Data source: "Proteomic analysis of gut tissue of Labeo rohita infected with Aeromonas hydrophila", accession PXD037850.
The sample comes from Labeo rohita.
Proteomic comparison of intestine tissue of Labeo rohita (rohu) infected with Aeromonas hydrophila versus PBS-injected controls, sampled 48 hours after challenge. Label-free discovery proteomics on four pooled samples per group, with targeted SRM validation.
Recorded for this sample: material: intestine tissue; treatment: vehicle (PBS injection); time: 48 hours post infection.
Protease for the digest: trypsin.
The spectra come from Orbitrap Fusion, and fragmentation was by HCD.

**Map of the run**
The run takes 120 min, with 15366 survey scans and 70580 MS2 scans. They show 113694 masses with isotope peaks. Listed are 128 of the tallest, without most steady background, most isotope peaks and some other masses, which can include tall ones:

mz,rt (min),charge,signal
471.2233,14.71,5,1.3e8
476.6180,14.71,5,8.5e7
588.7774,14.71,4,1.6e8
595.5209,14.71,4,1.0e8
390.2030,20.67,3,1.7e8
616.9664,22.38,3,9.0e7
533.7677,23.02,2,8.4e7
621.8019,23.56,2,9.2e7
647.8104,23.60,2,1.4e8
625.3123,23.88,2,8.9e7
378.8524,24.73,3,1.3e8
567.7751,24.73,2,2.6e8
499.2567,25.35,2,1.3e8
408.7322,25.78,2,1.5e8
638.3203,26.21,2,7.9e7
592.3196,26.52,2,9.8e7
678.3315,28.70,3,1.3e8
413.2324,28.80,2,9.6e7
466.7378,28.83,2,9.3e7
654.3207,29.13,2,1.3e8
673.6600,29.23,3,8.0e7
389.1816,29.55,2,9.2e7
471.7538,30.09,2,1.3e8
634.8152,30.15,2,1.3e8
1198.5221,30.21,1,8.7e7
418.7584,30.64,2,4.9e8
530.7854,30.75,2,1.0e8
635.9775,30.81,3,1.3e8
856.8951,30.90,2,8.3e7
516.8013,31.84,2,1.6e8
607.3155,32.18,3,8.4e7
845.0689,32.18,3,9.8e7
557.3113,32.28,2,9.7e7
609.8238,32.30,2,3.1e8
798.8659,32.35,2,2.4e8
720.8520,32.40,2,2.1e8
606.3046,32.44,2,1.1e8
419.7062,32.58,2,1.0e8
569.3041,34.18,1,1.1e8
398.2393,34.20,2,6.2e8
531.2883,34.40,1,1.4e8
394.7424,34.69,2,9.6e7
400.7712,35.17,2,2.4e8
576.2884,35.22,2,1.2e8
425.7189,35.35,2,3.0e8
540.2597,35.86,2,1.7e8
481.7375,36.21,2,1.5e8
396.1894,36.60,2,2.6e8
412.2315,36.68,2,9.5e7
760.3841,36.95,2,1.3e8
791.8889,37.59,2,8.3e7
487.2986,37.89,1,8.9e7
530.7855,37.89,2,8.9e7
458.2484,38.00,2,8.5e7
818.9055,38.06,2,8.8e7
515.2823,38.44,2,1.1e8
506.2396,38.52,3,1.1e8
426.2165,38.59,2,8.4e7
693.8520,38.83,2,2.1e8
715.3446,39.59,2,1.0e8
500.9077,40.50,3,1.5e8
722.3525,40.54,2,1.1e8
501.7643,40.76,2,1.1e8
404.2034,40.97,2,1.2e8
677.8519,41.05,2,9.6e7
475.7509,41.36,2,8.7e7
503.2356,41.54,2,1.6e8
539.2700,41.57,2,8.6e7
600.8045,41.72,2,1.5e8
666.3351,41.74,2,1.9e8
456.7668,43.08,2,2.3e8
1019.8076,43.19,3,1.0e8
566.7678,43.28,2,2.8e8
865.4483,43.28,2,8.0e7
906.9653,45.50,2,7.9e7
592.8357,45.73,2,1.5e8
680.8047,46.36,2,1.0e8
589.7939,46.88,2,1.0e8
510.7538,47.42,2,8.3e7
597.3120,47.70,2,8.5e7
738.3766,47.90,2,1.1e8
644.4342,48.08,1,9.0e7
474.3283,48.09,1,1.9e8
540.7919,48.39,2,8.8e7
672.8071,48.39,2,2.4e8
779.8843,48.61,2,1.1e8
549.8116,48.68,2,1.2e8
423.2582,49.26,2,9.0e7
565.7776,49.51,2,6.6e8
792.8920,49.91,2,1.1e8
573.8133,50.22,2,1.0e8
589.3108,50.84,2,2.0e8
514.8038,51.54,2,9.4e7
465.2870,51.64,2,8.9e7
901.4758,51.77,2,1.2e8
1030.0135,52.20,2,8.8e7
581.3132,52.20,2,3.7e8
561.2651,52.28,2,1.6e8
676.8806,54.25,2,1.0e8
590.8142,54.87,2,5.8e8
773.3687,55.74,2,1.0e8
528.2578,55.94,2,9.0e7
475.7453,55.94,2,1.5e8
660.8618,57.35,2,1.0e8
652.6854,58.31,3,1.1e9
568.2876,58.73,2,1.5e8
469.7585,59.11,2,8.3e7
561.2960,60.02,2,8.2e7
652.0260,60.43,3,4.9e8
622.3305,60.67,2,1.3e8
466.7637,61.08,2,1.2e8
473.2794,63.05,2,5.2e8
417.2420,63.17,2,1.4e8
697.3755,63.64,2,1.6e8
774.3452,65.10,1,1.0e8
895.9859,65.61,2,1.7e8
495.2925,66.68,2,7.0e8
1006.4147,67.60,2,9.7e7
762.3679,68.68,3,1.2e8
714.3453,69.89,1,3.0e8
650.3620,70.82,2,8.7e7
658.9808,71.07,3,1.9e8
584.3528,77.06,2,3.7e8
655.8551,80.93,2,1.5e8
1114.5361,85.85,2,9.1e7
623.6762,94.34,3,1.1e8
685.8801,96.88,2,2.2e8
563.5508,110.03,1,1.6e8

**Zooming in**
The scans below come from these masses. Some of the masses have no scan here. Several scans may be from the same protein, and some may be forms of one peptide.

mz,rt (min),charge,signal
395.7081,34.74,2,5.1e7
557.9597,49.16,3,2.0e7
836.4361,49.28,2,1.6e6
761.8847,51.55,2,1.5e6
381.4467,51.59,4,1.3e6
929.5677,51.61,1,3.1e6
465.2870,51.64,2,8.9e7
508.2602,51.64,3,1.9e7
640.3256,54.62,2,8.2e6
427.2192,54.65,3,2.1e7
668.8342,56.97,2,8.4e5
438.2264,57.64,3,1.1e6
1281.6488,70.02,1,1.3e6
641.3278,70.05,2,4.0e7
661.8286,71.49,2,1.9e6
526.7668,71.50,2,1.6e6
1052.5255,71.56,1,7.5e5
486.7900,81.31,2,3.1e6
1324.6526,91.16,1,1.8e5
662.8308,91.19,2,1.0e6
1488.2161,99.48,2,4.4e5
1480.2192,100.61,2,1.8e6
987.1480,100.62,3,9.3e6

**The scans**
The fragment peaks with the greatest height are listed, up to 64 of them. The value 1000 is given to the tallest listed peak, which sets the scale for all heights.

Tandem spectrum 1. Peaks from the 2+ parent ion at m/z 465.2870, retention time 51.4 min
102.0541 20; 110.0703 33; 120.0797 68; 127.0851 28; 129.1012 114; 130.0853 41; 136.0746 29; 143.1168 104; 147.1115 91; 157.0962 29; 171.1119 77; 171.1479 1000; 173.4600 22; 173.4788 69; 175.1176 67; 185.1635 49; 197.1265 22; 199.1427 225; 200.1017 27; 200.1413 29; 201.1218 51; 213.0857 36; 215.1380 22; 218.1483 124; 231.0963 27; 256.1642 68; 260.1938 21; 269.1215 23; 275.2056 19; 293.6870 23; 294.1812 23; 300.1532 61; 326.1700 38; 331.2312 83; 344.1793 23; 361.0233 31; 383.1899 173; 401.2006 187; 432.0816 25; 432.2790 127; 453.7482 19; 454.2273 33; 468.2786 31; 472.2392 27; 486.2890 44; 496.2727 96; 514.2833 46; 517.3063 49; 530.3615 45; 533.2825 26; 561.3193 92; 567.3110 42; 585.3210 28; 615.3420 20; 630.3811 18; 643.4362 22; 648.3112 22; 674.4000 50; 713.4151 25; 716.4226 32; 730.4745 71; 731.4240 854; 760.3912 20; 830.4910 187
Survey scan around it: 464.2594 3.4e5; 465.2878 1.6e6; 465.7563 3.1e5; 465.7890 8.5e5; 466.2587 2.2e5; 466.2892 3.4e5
Ions assigned: y(1) +K = 147.11; y(2) +A = 218.15; y(3) +I = 331.23; y(4) +T = 432.28; y(5) +E = 561.32; y(6) +L = 674.40; y(7) +G = 731.42; y(8) +V = 830.49; b(2) +VV = 199.14; b(3) +G = 256.16; y(1)-H2O = 129.10; y(1)-NH3 = 130.09; y(2)-NH3 = 201.12; y(7)-H2O = 713.42; a(2) = 171.15; int GL-CO = 143.12; int VG = 157.10; int GL = 171.11; int TI-H2O = 197.13; int ET-H2O = 213.09; int TI = 215.14; int ET = 231.10; int GLE = 300.15; int LET-H2O = 326.17; int LET = 344.18; int GLET = 401.20; imm E = 102.05
Suggested sequence: VVGLETIAK
Assignment confidence: high
Source protein: Myosin-11-like isoform X1 (ROHU_015601, A0A498NNZ3)

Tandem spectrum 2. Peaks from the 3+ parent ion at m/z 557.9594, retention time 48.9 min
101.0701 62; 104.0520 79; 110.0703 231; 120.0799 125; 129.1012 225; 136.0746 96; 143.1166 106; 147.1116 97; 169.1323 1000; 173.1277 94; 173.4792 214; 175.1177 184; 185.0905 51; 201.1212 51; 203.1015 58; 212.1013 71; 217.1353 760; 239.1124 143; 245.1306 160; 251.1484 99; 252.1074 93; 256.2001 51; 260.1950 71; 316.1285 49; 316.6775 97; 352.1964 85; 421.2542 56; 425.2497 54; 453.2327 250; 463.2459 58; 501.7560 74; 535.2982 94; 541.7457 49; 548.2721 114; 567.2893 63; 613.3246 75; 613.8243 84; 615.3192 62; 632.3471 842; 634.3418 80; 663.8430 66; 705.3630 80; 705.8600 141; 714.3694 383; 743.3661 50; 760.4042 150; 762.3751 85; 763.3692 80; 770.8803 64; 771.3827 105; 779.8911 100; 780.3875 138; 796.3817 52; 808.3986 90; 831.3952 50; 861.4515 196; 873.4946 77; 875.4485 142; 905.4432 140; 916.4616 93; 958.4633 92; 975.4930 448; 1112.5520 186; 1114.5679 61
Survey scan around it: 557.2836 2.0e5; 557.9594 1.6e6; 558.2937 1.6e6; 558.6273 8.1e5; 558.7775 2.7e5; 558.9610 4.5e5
Ions assigned: y(1) +R = 175.12; y(3) +FV = 421.25; y(4) +N = 535.30; y(5) +P = 632.35; y(5)++ = 316.68; y(6) +Q = 760.40; y(7) +T = 861.45; y(8) +N = 975.49; y(9) +H = 1112.55; y(10)++ +L = 613.32; y(11)++ +T = 663.84; y(12)++ +T = 714.37; y(13)++ +M = 779.89; b(2) +LM = 245.13; y(5)-NH3 = 615.32; y(8)-NH3 = 958.46; y(9)-NH3++ = 548.27; y(12)-H2O++ = 705.36; y(12)-NH3++ = 705.86; y(13)-H2O++ = 770.88; y(13)-NH3++ = 771.38; a(2) = 217.14; int TT-H2O = 185.09; int TT = 203.10; int PN = 212.10; int LH = 251.15; int HN = 252.11; int TLH = 352.20; imm Q = 101.07; imm M = 104.05; imm H = 110.07; imm F = 120.08; y(10)++ isotope = 613.82; y(13)++ isotope = 780.39
Suggested sequence: LMTTLHNTQPNFVR
Assignment confidence: high
Source protein: Myosin-11-like isoform X1 (ROHU_015601, A0A498NNZ3)

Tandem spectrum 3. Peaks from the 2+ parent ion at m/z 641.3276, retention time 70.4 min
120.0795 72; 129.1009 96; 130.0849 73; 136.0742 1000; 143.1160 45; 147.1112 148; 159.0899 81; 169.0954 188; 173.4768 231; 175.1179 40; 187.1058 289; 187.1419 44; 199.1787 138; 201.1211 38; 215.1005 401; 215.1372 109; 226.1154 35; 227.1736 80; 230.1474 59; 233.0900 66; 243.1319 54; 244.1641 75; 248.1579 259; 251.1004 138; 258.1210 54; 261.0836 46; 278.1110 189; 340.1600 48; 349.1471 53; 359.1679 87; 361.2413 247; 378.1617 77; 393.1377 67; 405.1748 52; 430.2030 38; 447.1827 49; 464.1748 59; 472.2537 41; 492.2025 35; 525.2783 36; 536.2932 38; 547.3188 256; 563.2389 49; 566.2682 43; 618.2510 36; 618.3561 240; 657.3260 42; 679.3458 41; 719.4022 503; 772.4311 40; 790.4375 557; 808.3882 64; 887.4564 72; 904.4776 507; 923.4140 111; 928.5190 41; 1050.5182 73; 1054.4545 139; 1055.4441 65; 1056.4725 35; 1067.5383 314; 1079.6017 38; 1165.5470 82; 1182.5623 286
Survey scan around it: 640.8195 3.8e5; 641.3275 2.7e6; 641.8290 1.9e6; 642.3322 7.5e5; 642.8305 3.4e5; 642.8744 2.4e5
Ions assigned: y(1) +K = 147.11; y(2) +T = 248.16; y(3) +L = 361.24; y(4) +W = 547.32; y(5) +A = 618.36; y(6) +T = 719.40; y(7) +A = 790.44; y(8) +N = 904.48; y(9) +Y = 1067.54; y(10) +D = 1182.56; b(2) +VD = 215.10; b(3) +Y = 378.16; b(4) +N = 492.20; b(5) +A = 563.24; y(1)-H2O = 129.10; y(1)-NH3 = 130.08; y(2)-H2O = 230.15; y(7)-H2O = 772.43; y(8)-NH3 = 887.46; y(9)-NH3 = 1050.52; y(10)-NH3 = 1165.55; a(2) = 187.11; int LT-CO = 187.14; int LT = 215.14; int AW = 258.12; int YN = 278.11; int YNA = 349.15; int TAW = 359.17; int DYN = 393.14; int ATAW = 430.20; int DYNA = 464.17; int TAWL = 472.25; imm Y = 136.07; imm W = 159.09
Suggested sequence: VDYNATAWLTK
Assignment confidence: high
Source protein: Myosin-11-like isoform X1 (ROHU_015601, A0A498NNZ3)

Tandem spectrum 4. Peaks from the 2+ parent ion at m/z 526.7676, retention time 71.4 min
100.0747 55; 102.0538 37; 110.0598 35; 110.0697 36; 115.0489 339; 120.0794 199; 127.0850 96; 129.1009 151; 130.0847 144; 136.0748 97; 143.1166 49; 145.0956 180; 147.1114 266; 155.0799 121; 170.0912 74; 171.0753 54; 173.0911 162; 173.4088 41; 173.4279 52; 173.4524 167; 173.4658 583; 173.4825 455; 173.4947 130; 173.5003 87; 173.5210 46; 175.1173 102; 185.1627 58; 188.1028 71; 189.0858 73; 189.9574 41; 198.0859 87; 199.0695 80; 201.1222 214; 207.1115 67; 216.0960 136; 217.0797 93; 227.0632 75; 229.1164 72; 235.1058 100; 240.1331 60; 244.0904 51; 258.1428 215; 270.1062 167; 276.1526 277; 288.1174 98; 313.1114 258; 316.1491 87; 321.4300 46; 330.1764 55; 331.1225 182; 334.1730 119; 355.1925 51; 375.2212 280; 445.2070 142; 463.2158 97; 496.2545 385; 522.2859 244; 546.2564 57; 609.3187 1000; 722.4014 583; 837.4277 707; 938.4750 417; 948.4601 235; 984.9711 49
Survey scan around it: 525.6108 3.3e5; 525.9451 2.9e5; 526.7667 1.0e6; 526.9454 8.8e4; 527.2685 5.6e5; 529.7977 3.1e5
Ions assigned: y(1) +K = 147.11; y(2) +E = 276.15; y(3) +V = 375.22; y(4) +F = 522.29; y(5) +S = 609.32; y(6) +I = 722.40; y(7) +D = 837.43; y(8) +T = 938.48; b(1) +[+43.0058]-A = 115.05; b(2) +T = 216.10; b(3) +D = 331.12; y(1)-H2O = 129.10; y(1)-NH3 = 130.08; y(2)-H2O = 258.14; b(2)-H2O = 198.09; b(3)-H2O = 313.11; a(2) = 188.10; int TD-CO = 189.09; int TD-H2O = 199.07; int IS = 201.12; int SF-CO = 207.11; int TD = 217.08; int DI = 229.12; int SF = 235.11; int DIS = 316.15; int SFV = 334.17; int DISF = 463.22; imm E = 102.05; imm F = 120.08
Suggested sequence: [+43.0058]-ATDISFVEK
Assignment confidence: fairly high
Source protein: Myosin-11-like isoform X1 (ROHU_015601, A0A498NNZ3)

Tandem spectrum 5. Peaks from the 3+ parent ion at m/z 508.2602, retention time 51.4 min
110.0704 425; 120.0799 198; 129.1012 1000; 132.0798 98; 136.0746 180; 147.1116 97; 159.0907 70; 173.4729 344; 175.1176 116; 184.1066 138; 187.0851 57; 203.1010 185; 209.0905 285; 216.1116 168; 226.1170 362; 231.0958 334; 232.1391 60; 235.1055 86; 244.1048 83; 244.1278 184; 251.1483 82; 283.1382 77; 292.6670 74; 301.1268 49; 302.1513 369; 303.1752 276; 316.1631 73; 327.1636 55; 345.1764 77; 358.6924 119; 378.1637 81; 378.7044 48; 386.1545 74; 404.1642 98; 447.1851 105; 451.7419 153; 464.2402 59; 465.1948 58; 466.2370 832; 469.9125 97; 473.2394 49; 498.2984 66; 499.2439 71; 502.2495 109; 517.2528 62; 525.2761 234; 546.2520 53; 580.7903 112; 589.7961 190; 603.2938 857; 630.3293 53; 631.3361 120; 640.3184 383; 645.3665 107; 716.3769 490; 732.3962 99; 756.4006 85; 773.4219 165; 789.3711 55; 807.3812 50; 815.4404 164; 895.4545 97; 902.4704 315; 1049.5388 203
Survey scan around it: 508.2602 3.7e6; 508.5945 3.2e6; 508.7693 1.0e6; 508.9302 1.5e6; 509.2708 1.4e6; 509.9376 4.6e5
Ions assigned: y(1) +R = 175.12; y(2) +G = 232.14; y(3) +A = 303.18; y(4) +Y = 466.24; y(5) +H = 603.29; y(5)++ = 302.15; y(6) +L = 716.38; y(6)++ = 358.69; y(7) +V = 815.44; y(8) +S = 902.47; y(8)++ = 451.74; y(9) +F = 1049.54; y(9)++ = 525.28; y(10)++ +E = 589.80; y(11)++ +T = 640.32; y(12)+++ +K = 469.91; b(2) +DK = 244.13; b(3) +T = 345.18; b(7) = 807.38; y(10)-H2O++ = 580.79; b(2)-H2O = 226.12; b(3)-H2O = 327.16; b(7)-H2O = 789.37; prec-H2O+++ = 502.25; int TE-CO = 203.10; int TE = 231.10; int FS = 235.11; int LH = 251.15; int HY = 301.13; int TEF = 378.16; int TEFS = 465.19; imm H = 110.07; imm F = 120.08; imm Y = 136.07
Suggested sequence: DKTEFSVLHYAGR
Assignment confidence: high
Source protein: Myosin-11-like isoform X1 (ROHU_015601, A0A498NNZ3)

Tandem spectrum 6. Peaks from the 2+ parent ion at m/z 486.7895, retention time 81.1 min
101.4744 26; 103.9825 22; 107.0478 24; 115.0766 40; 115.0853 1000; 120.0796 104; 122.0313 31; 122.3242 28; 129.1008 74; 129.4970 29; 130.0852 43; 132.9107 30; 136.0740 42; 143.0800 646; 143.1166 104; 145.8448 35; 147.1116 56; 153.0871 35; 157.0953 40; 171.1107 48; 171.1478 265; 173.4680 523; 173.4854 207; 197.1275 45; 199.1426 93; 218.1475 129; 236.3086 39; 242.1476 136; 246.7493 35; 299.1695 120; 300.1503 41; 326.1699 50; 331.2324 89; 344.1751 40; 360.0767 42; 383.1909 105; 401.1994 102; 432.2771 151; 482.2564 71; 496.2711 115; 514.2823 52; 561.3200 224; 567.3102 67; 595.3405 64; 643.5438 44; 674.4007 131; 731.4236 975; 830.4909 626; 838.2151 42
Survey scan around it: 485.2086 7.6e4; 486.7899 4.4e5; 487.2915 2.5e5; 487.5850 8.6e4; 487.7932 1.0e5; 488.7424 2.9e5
Against scan 1, the neutral mass is about 43.00 Da heavier. The peaks in common include that scan's y(1), y(2), y(3), y(4), y(5), y(6), y(7) and y(8). Moved by the same mass: scan 1's b(2) to 242.15, b(3) to 299.17.
Ions assigned: y(1) +K = 147.11; y(2) +A = 218.15; y(3) +I = 331.23; y(4) +T = 432.28; y(5) +E = 561.32; y(6) +L = 674.40; y(7) +G = 731.42; y(8) +V = 830.49; b(1) +[+43.0058]-V = 143.08; b(2) +V = 242.15; b(3) +G = 299.17; y(1)-H2O = 129.10; y(1)-NH3 = 130.09; a(1) = 115.09; int GL-CO = 143.12; int VG = 157.10; int GL = 171.11; int GLE = 300.15; int GLET = 401.20
Suggested sequence: [+43.0058]-VVGLETIAK
Assignment confidence: medium
Source protein: Myosin-11-like isoform X1 (ROHU_015601, A0A498NNZ3), if the peptide is right

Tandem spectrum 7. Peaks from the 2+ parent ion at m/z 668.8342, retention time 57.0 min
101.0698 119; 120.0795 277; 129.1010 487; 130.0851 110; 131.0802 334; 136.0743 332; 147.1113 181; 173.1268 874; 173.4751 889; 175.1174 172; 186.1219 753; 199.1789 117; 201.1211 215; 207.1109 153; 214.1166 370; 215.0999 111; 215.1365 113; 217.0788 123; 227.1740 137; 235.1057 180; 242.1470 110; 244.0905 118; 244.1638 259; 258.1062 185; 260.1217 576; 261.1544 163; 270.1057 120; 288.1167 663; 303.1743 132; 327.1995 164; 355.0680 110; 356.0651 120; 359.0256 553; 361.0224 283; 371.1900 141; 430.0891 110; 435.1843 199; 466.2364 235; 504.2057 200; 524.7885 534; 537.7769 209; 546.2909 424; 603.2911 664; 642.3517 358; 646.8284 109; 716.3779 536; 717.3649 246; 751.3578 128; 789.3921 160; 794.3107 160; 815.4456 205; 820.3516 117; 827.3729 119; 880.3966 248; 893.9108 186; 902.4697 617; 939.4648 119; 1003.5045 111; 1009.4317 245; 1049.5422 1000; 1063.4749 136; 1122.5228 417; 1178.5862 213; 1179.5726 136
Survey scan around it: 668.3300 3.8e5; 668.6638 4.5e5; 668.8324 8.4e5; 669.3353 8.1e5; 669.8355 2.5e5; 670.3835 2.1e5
Relative to scan 5, this peptide measures about 186.10 Da lighter. Recurring here: scan 5's y(1), y(3), y(4), y(5), y(6), y(7), y(8) and y(9).
Ions assigned: y(1) +R = 175.12; y(3) +AG = 303.17; y(4) +Y = 466.24; y(5) +H = 603.29; y(6) +L = 716.38; y(7) +V = 815.45; y(8) +S = 902.47; y(9) +F = 1049.54; y(10) +E = 1178.59; b(2) +[+57.0215]-TE = 288.12; b(3) +F = 435.18; b(2)-H2O = 270.11; b(4)-H2O = 504.21; a(1) = 131.08; a(2) = 260.12; imm F = 120.08; imm Y = 136.07
Suggested sequence: [+57.0215]-TEFSVLHYAGR
Assignment confidence: medium
Alternatives: TE[+57.0215]FSVLHYAGR [very low]
Source protein: Myosin-11-like isoform X1 (ROHU_015601, A0A498NNZ3)

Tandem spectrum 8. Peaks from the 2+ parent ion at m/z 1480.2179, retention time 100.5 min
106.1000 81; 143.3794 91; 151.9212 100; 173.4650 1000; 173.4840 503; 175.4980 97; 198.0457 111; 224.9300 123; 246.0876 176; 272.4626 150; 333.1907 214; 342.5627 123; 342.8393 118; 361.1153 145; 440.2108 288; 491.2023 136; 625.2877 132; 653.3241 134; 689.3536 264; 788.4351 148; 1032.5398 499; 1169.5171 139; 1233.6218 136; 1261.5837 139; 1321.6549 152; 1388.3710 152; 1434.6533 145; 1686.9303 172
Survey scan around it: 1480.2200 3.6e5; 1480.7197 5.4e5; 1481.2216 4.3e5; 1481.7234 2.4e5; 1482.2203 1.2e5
Ions assigned: y(2) +WK = 333.19; y(5) +QDL = 689.35; y(6) +V = 788.44; y(8) +PF = 1032.54; y(10) +SN = 1233.62; b(2) +NM = 246.09; b(3) +D = 361.12; int DPLN = 440.21; int PLNDNV = 653.32
Suggested sequence: NMDPLNDNVTALLNNSSNPFVQDLWK
Assignment confidence: fairly high
Source protein: Myosin-11-like isoform X1 (ROHU_015601, A0A498NNZ3)

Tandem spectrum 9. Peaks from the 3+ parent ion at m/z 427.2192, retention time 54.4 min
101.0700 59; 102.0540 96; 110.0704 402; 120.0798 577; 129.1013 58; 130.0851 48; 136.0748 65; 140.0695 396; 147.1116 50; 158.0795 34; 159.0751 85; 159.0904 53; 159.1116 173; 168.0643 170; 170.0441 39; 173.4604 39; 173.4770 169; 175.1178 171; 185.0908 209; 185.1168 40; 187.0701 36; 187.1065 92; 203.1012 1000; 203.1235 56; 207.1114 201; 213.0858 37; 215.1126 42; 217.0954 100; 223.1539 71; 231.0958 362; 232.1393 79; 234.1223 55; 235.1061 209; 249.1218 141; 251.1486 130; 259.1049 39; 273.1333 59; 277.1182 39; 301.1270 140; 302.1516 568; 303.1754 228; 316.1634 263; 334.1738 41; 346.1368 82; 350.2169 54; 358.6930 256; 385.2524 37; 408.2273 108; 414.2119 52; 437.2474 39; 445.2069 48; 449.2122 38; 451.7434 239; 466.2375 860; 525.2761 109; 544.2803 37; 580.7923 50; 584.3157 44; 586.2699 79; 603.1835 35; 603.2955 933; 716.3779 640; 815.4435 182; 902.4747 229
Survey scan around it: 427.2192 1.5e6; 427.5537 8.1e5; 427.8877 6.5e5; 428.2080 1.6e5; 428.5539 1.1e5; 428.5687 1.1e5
Compared with scan 5, this peptide measures about 243.12 Da lighter. Shared peaks include scan 5's y(5), y(5)++, y(6), y(6)++, y(7), y(8), y(8)++ and y(9)++.
Ions assigned: y(1) +R = 175.12; y(2) +G = 232.14; y(3) +A = 303.18; y(4) +Y = 466.24; y(5) +H = 603.30; y(5)++ = 302.15; y(6) +L = 716.38; y(6)++ = 358.69; y(7) +V = 815.44; y(7)++ = 408.23; y(8) +S = 902.47; y(8)++ = 451.74; y(9)++ +F = 525.28; b(2) +TE = 231.10; y(2)-NH3 = 215.11; y(4)-NH3 = 449.21; y(5)-NH3 = 586.27; y(10)-H2O++ = 580.79; b(2)-H2O = 213.09; a(2) = 203.10; int SV-CO = 159.11; int SV = 187.11; int FS-CO = 207.11; int FS-H2O = 217.10; int LH-CO = 223.15; int FS = 235.11; int EF-CO = 249.12; int LH = 251.15; int EF-H2O = 259.10; int HY-CO = 273.13; int EF = 277.12; int HY = 301.13; int FSV-H2O = 316.16; int FSV = 334.17; int VLH = 350.22; int LHY = 414.21; int SVLH = 437.25; imm E = 102.05; imm H = 110.07; imm F = 120.08; imm Y = 136.07
Suggested sequence: TEFSVLHYAGR
Assignment confidence: high
Source protein: Myosin-11-like isoform X1 (ROHU_015601, A0A498NNZ3)

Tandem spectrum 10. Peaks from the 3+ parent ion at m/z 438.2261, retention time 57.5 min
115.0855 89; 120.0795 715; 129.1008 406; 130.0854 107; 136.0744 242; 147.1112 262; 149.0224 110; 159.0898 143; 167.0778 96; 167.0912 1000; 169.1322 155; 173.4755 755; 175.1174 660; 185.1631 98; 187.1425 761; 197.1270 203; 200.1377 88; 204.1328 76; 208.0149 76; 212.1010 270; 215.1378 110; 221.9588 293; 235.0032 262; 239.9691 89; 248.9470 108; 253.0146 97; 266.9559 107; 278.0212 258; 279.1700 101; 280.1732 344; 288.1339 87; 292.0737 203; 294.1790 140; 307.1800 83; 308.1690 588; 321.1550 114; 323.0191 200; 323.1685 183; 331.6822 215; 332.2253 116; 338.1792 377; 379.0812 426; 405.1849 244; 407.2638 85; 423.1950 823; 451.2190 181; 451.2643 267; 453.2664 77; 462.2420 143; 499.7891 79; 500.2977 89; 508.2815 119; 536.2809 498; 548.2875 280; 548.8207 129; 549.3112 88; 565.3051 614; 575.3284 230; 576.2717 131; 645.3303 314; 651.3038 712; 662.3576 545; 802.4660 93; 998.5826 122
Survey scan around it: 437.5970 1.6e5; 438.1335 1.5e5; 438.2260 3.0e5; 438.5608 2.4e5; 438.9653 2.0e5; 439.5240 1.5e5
Ions assigned: y(1) +R = 175.12; y(2) +Y = 338.18; y(3) +L = 451.26; y(4) +N = 565.31; y(5) +P = 662.36; y(5)++ = 331.68; b(2) +H[+57.0215]L = 308.17; b(3) +D = 423.20; b(3)++ = 212.10; b(4) +L = 536.28; b(5) +D = 651.30; y(2)-NH3 = 321.16; y(5)-NH3 = 645.33; y(5)-NH3++ = 323.17; b(3)-H2O = 405.18; a(1) = 167.09; a(2) = 280.17; a(4) = 508.28; imm Y = 136.07
Suggested sequence: H[+57.0215]LDLDPNLYR
Assignment confidence: low
Alternatives: [+57.0215]-HLDLDPNLYR [very low]
Source protein: Myosin-11-like isoform X1 (ROHU_015601, A0A498NNZ3), if the peptide is right

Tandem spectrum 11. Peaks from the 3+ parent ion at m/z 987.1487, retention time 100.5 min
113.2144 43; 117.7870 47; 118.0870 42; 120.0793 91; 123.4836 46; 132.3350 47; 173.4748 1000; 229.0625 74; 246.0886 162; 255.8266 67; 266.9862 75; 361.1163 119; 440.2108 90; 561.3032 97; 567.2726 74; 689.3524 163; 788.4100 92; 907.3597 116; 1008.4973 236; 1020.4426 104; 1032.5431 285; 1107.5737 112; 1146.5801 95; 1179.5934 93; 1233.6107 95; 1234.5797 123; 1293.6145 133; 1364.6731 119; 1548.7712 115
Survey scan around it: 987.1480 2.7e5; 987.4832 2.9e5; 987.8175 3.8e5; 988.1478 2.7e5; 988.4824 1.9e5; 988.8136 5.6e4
Same neutral mass as scan 8, at another charge and at about the same time. Shared peaks include that scan's b(2), b(3), y(5), y(8) and y(10).
Ions assigned: y(4) = 561.30; y(5) +Q = 689.35; y(6) +V = 788.41; y(8) +PF = 1032.54; y(9) +N = 1146.58; y(10) +S = 1233.61; y(13) +NNS = 1548.77; b(2) +NM = 246.09; b(3) +D = 361.12; b(2)-NH3 = 229.06; int DPLN = 440.21; imm F = 120.08
Suggested sequence: NMDPLNDNVTALLNNSSNPFVQDLWK
Assignment confidence: fairly high
Source protein: Myosin-11-like isoform X1 (ROHU_015601, A0A498NNZ3)

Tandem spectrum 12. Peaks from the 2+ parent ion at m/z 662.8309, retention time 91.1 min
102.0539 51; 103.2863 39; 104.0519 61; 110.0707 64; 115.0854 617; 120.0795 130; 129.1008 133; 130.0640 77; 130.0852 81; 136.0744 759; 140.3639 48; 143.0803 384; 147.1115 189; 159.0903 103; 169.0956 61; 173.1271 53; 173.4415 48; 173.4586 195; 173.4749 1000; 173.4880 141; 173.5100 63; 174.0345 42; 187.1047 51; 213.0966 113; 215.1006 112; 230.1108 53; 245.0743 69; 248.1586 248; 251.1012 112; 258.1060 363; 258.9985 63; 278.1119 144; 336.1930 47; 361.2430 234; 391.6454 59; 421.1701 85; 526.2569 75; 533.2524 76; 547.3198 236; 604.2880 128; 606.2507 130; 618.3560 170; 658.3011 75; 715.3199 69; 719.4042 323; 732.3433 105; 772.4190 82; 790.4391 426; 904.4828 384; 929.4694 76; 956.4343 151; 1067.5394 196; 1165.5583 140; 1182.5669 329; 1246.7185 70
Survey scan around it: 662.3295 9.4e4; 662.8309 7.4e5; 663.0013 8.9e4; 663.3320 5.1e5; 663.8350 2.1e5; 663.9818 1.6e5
Compared with scan 3, this peptide measures about 43.01 Da heavier. Recurring here: scan 3's y(3), y(4), y(5), y(6), y(7), y(8), y(9) and y(10). Moved by the same mass: that scan's b(2) to 258.11, b(3) to 421.17, b(5) to 606.25.
Ions assigned: y(1) +K = 147.11; y(2) +T = 248.16; y(3) +L = 361.24; y(4) +W = 547.32; y(5) +A = 618.36; y(6) +T = 719.40; y(7) +A = 790.44; y(8) +N = 904.48; y(9) +Y = 1067.54; y(10) +D = 1182.57; b(1) +[+43.0058]-V = 143.08; b(2) +D = 258.11; b(3) +Y = 421.17; b(5) +NA = 606.25; y(1)-H2O = 129.10; y(1)-NH3 = 130.09; a(1) = 115.09; a(2) = 230.11; int YN = 278.11; imm Y = 136.07; imm W = 159.09
Suggested sequence: [+43.0058]-VDYNATAWLTK
Assignment confidence: fairly high
Source protein: Myosin-11-like isoform X1 (ROHU_015601, A0A498NNZ3)

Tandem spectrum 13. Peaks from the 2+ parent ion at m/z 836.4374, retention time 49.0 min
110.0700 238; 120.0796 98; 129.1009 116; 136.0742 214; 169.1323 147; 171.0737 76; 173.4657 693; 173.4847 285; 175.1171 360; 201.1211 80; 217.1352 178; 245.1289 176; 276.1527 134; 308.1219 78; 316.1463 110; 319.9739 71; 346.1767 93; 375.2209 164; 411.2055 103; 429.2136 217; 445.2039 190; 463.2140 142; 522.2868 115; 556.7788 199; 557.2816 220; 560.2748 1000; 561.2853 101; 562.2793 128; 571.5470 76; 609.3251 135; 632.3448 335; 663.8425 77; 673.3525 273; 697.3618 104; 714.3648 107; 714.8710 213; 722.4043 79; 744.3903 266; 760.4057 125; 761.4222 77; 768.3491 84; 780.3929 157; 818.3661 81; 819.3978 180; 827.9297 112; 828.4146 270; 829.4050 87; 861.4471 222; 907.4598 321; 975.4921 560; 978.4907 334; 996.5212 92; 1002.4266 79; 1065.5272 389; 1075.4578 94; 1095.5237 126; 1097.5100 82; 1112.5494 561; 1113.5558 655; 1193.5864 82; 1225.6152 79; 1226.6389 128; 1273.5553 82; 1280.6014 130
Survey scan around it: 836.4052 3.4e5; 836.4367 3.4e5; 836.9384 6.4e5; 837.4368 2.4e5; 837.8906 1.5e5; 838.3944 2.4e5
Same neutral mass as scan 2, at another charge and at about the same time. Shared peaks include that scan's y(1), y(5), y(6), y(7), y(8), y(9), y(11)++ and y(12)++.
Ions assigned: y(1) +R = 175.12; y(5) = 632.34; y(6) +Q = 760.41; y(7) +T = 861.45; y(8) +N = 975.49; y(9) +H = 1112.55; y(9)++ = 556.78; y(11)++ +TL = 663.84; y(12)++ +T = 714.36; b(2) +LM = 245.13; b(3) +T = 346.18; b(6) +TLH = 697.36; y(9)-NH3 = 1095.52; b(4)-H2O = 429.21; b(10)-H2O++ = 560.27; a(2) = 217.14; imm H = 110.07; imm F = 120.08; y(9)++ isotope = 557.28; y(9) isotope = 1113.56
Suggested sequence: LMTTLHNTQPNFVR
Assignment confidence: high
Source protein: Myosin-11-like isoform X1 (ROHU_015601, A0A498NNZ3)

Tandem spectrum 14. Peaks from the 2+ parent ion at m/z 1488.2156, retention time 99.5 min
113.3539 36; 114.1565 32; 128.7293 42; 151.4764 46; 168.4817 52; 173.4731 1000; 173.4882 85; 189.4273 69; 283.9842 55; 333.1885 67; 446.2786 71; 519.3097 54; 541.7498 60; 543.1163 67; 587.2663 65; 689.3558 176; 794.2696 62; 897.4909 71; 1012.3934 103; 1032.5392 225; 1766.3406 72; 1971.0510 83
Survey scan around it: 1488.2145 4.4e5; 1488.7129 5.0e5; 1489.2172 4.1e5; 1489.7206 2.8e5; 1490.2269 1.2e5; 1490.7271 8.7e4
Relative to scan 8, this peptide measures about 16.00 Da heavier. Recurring here: that scan's y(2), y(5) and y(8).
Ions assigned: y(2) +WK = 333.19; y(3) +L = 446.28; y(5) +QD = 689.36; y(8) +PFV = 1032.54; b(9)-NH3 = 1012.39
Suggested sequence: NM[+15.9949]DPLNDNVTALLNNSSNPFVQDLWK
Assignment confidence: low
Source protein: Myosin-11-like isoform X1 (ROHU_015601, A0A498NNZ3), if the peptide is right

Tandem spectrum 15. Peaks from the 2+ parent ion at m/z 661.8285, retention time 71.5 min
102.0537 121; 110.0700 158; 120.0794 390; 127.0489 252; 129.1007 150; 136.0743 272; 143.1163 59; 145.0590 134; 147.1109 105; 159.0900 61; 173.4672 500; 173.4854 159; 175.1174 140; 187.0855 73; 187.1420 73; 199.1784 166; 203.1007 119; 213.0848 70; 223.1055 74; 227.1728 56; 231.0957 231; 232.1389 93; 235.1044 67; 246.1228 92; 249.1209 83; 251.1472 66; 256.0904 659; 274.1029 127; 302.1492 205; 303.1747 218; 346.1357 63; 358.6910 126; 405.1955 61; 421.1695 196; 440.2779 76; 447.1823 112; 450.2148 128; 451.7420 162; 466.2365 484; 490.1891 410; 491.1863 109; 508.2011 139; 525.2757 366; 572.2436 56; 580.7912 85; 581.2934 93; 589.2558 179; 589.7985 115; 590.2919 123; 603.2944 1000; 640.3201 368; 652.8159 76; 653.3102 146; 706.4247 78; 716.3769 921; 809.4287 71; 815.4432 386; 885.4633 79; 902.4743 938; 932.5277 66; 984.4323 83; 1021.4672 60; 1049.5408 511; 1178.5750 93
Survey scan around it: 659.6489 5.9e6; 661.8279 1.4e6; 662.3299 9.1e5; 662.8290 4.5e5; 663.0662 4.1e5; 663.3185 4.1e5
Against scan 9, this peptide measures about 43.01 Da heavier. Shared peaks include that scan's y(5), y(5)++, y(6), y(6)++, y(7), y(8), y(8)++ and y(9)++. Moved by the same mass: scan 9's b(2) to 274.10.
Ions assigned: y(1) +R = 175.12; y(2) +G = 232.14; y(3) +A = 303.17; y(4) +Y = 466.24; y(5) +H = 603.29; y(5)++ = 302.15; y(6) +L = 716.38; y(6)++ = 358.69; y(7) +V = 815.44; y(8) +S = 902.47; y(8)++ = 451.74; y(9) +F = 1049.54; y(9)++ = 525.28; y(10) +E = 1178.58; y(10)++ = 589.80; b(1) +[+43.0058]-T = 145.06; b(2) +E = 274.10; b(3) +F = 421.17; b(4) +S = 508.20; y(10)-H2O++ = 580.79; b(2)-H2O = 256.09; b(4)-H2O = 490.19; b(5)-H2O = 589.26; prec-H2O++ = 652.82; prec-NH3++ = 653.31; int FS = 235.10; int LH = 251.15; imm E = 102.05; imm H = 110.07; imm F = 120.08; imm Y = 136.07; y(10)-H2O++ isotope = 581.29
Suggested sequence: [+43.0058]-TEFSVLHYAGR
Assignment confidence: fairly high
Source protein: Myosin-11-like isoform X1 (ROHU_015601, A0A498NNZ3)

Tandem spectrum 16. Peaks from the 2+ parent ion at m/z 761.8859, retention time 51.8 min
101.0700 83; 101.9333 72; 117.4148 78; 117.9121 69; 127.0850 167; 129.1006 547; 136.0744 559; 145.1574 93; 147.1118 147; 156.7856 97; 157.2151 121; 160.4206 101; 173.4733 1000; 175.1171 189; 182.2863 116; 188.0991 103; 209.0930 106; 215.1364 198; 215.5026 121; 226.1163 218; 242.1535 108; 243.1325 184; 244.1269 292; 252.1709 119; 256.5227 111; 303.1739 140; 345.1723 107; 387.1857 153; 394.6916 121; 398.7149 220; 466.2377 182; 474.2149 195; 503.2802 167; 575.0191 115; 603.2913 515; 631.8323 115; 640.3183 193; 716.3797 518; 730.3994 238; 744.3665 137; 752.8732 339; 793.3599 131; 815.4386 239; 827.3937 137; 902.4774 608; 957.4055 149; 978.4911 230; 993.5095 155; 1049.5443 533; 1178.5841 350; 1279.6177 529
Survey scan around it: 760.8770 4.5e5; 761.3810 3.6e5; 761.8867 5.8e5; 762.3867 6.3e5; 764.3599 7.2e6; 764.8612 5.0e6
Same neutral mass as scan 5, in a different charge state and at about the same time. Recurring here: scan 5's y(3), y(4), y(5), y(6), y(7), y(8), y(9) and y(11)++.
Ions assigned: y(1) +R = 175.12; y(3) +AG = 303.17; y(4) +Y = 466.24; y(5) +H = 603.29; y(6) +L = 716.38; y(7) +V = 815.44; y(8) +S = 902.48; y(9) +F = 1049.54; y(10) +E = 1178.58; y(11) +T = 1279.62; y(11)++ = 640.32; b(2) +DK = 244.13; b(3) +T = 345.17; b(4) +E = 474.21; b(2)-H2O = 226.12; prec-H2O++ = 752.87; imm Y = 136.07
Suggested sequence: DKTEFSVLHYAGR
Assignment confidence: high
Source protein: Myosin-11-like isoform X1 (ROHU_015601, A0A498NNZ3)

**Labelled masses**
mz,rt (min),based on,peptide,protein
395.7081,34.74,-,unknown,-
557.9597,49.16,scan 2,LMTTLHNTQPNFVR,Myosin-11-like isoform X1 (A0A498NNZ3)
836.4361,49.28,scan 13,LMTTLHNTQPNFVR,Myosin-11-like isoform X1 (A0A498NNZ3)
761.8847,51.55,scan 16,DKTEFSVLHYAGR,Myosin-11-like isoform X1 (A0A498NNZ3)
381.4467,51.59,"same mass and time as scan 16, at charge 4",DKTEFSVLHYAGR,Myosin-11-like isoform X1 (A0A498NNZ3)
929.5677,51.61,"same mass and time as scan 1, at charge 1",VVGLETIAK,Myosin-11-like isoform X1 (A0A498NNZ3)
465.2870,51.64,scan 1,VVGLETIAK,Myosin-11-like isoform X1 (A0A498NNZ3)
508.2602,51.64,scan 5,DKTEFSVLHYAGR,Myosin-11-like isoform X1 (A0A498NNZ3)
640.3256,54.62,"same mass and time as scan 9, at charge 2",TEFSVLHYAGR,Myosin-11-like isoform X1 (A0A498NNZ3)
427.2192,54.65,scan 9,TEFSVLHYAGR,Myosin-11-like isoform X1 (A0A498NNZ3)
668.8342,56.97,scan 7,[+57.0215]-TEFSVLHYAGR (site uncertain),Myosin-11-like isoform X1 (A0A498NNZ3)
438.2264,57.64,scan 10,H[+57.0215]LDLDPNLYR (only a guess),"Myosin-11-like isoform X1 (A0A498NNZ3), if the peptide is right"
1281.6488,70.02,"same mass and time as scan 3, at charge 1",VDYNATAWLTK,Myosin-11-like isoform X1 (A0A498NNZ3)
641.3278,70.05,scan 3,VDYNATAWLTK,Myosin-11-like isoform X1 (A0A498NNZ3)
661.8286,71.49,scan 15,[+43.0058]-TEFSVLHYAGR,Myosin-11-like isoform X1 (A0A498NNZ3)
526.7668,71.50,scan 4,[+43.0058]-ATDISFVEK,Myosin-11-like isoform X1 (A0A498NNZ3)
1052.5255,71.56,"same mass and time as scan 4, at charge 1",[+43.0058]-ATDISFVEK,Myosin-11-like isoform X1 (A0A498NNZ3)
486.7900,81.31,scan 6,[+43.0058]-VVGLETIAK (uncertain),"Myosin-11-like isoform X1 (A0A498NNZ3), if the peptide is right"
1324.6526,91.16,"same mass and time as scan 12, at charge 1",[+43.0058]-VDYNATAWLTK,Myosin-11-like isoform X1 (A0A498NNZ3)
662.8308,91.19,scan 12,[+43.0058]-VDYNATAWLTK,Myosin-11-like isoform X1 (A0A498NNZ3)
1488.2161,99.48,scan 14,NM[+15.9949]DPLNDNVTALLNNSSNPFVQDLWK (uncertain),"Myosin-11-like isoform X1 (A0A498NNZ3), if the peptide is right"
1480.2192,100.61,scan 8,NMDPLNDNVTALLNNSSNPFVQDLWK,Myosin-11-like isoform X1 (A0A498NNZ3)
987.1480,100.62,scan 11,NMDPLNDNVTALLNNSSNPFVQDLWK,Myosin-11-like isoform X1 (A0A498NNZ3)

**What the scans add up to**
- Scans 1, 2, 3, 4, 5, 7, 8, 9, 11, 12, 13, 15 and 16: 7 peptides of Myosin-11-like isoform X1 (ROHU_015601, A0A498NNZ3). These scans cover residues 484-492, 511-560, 565-573 and 604-617 of its 1816 residues. Scans 6, 10 and 14 may belong here too.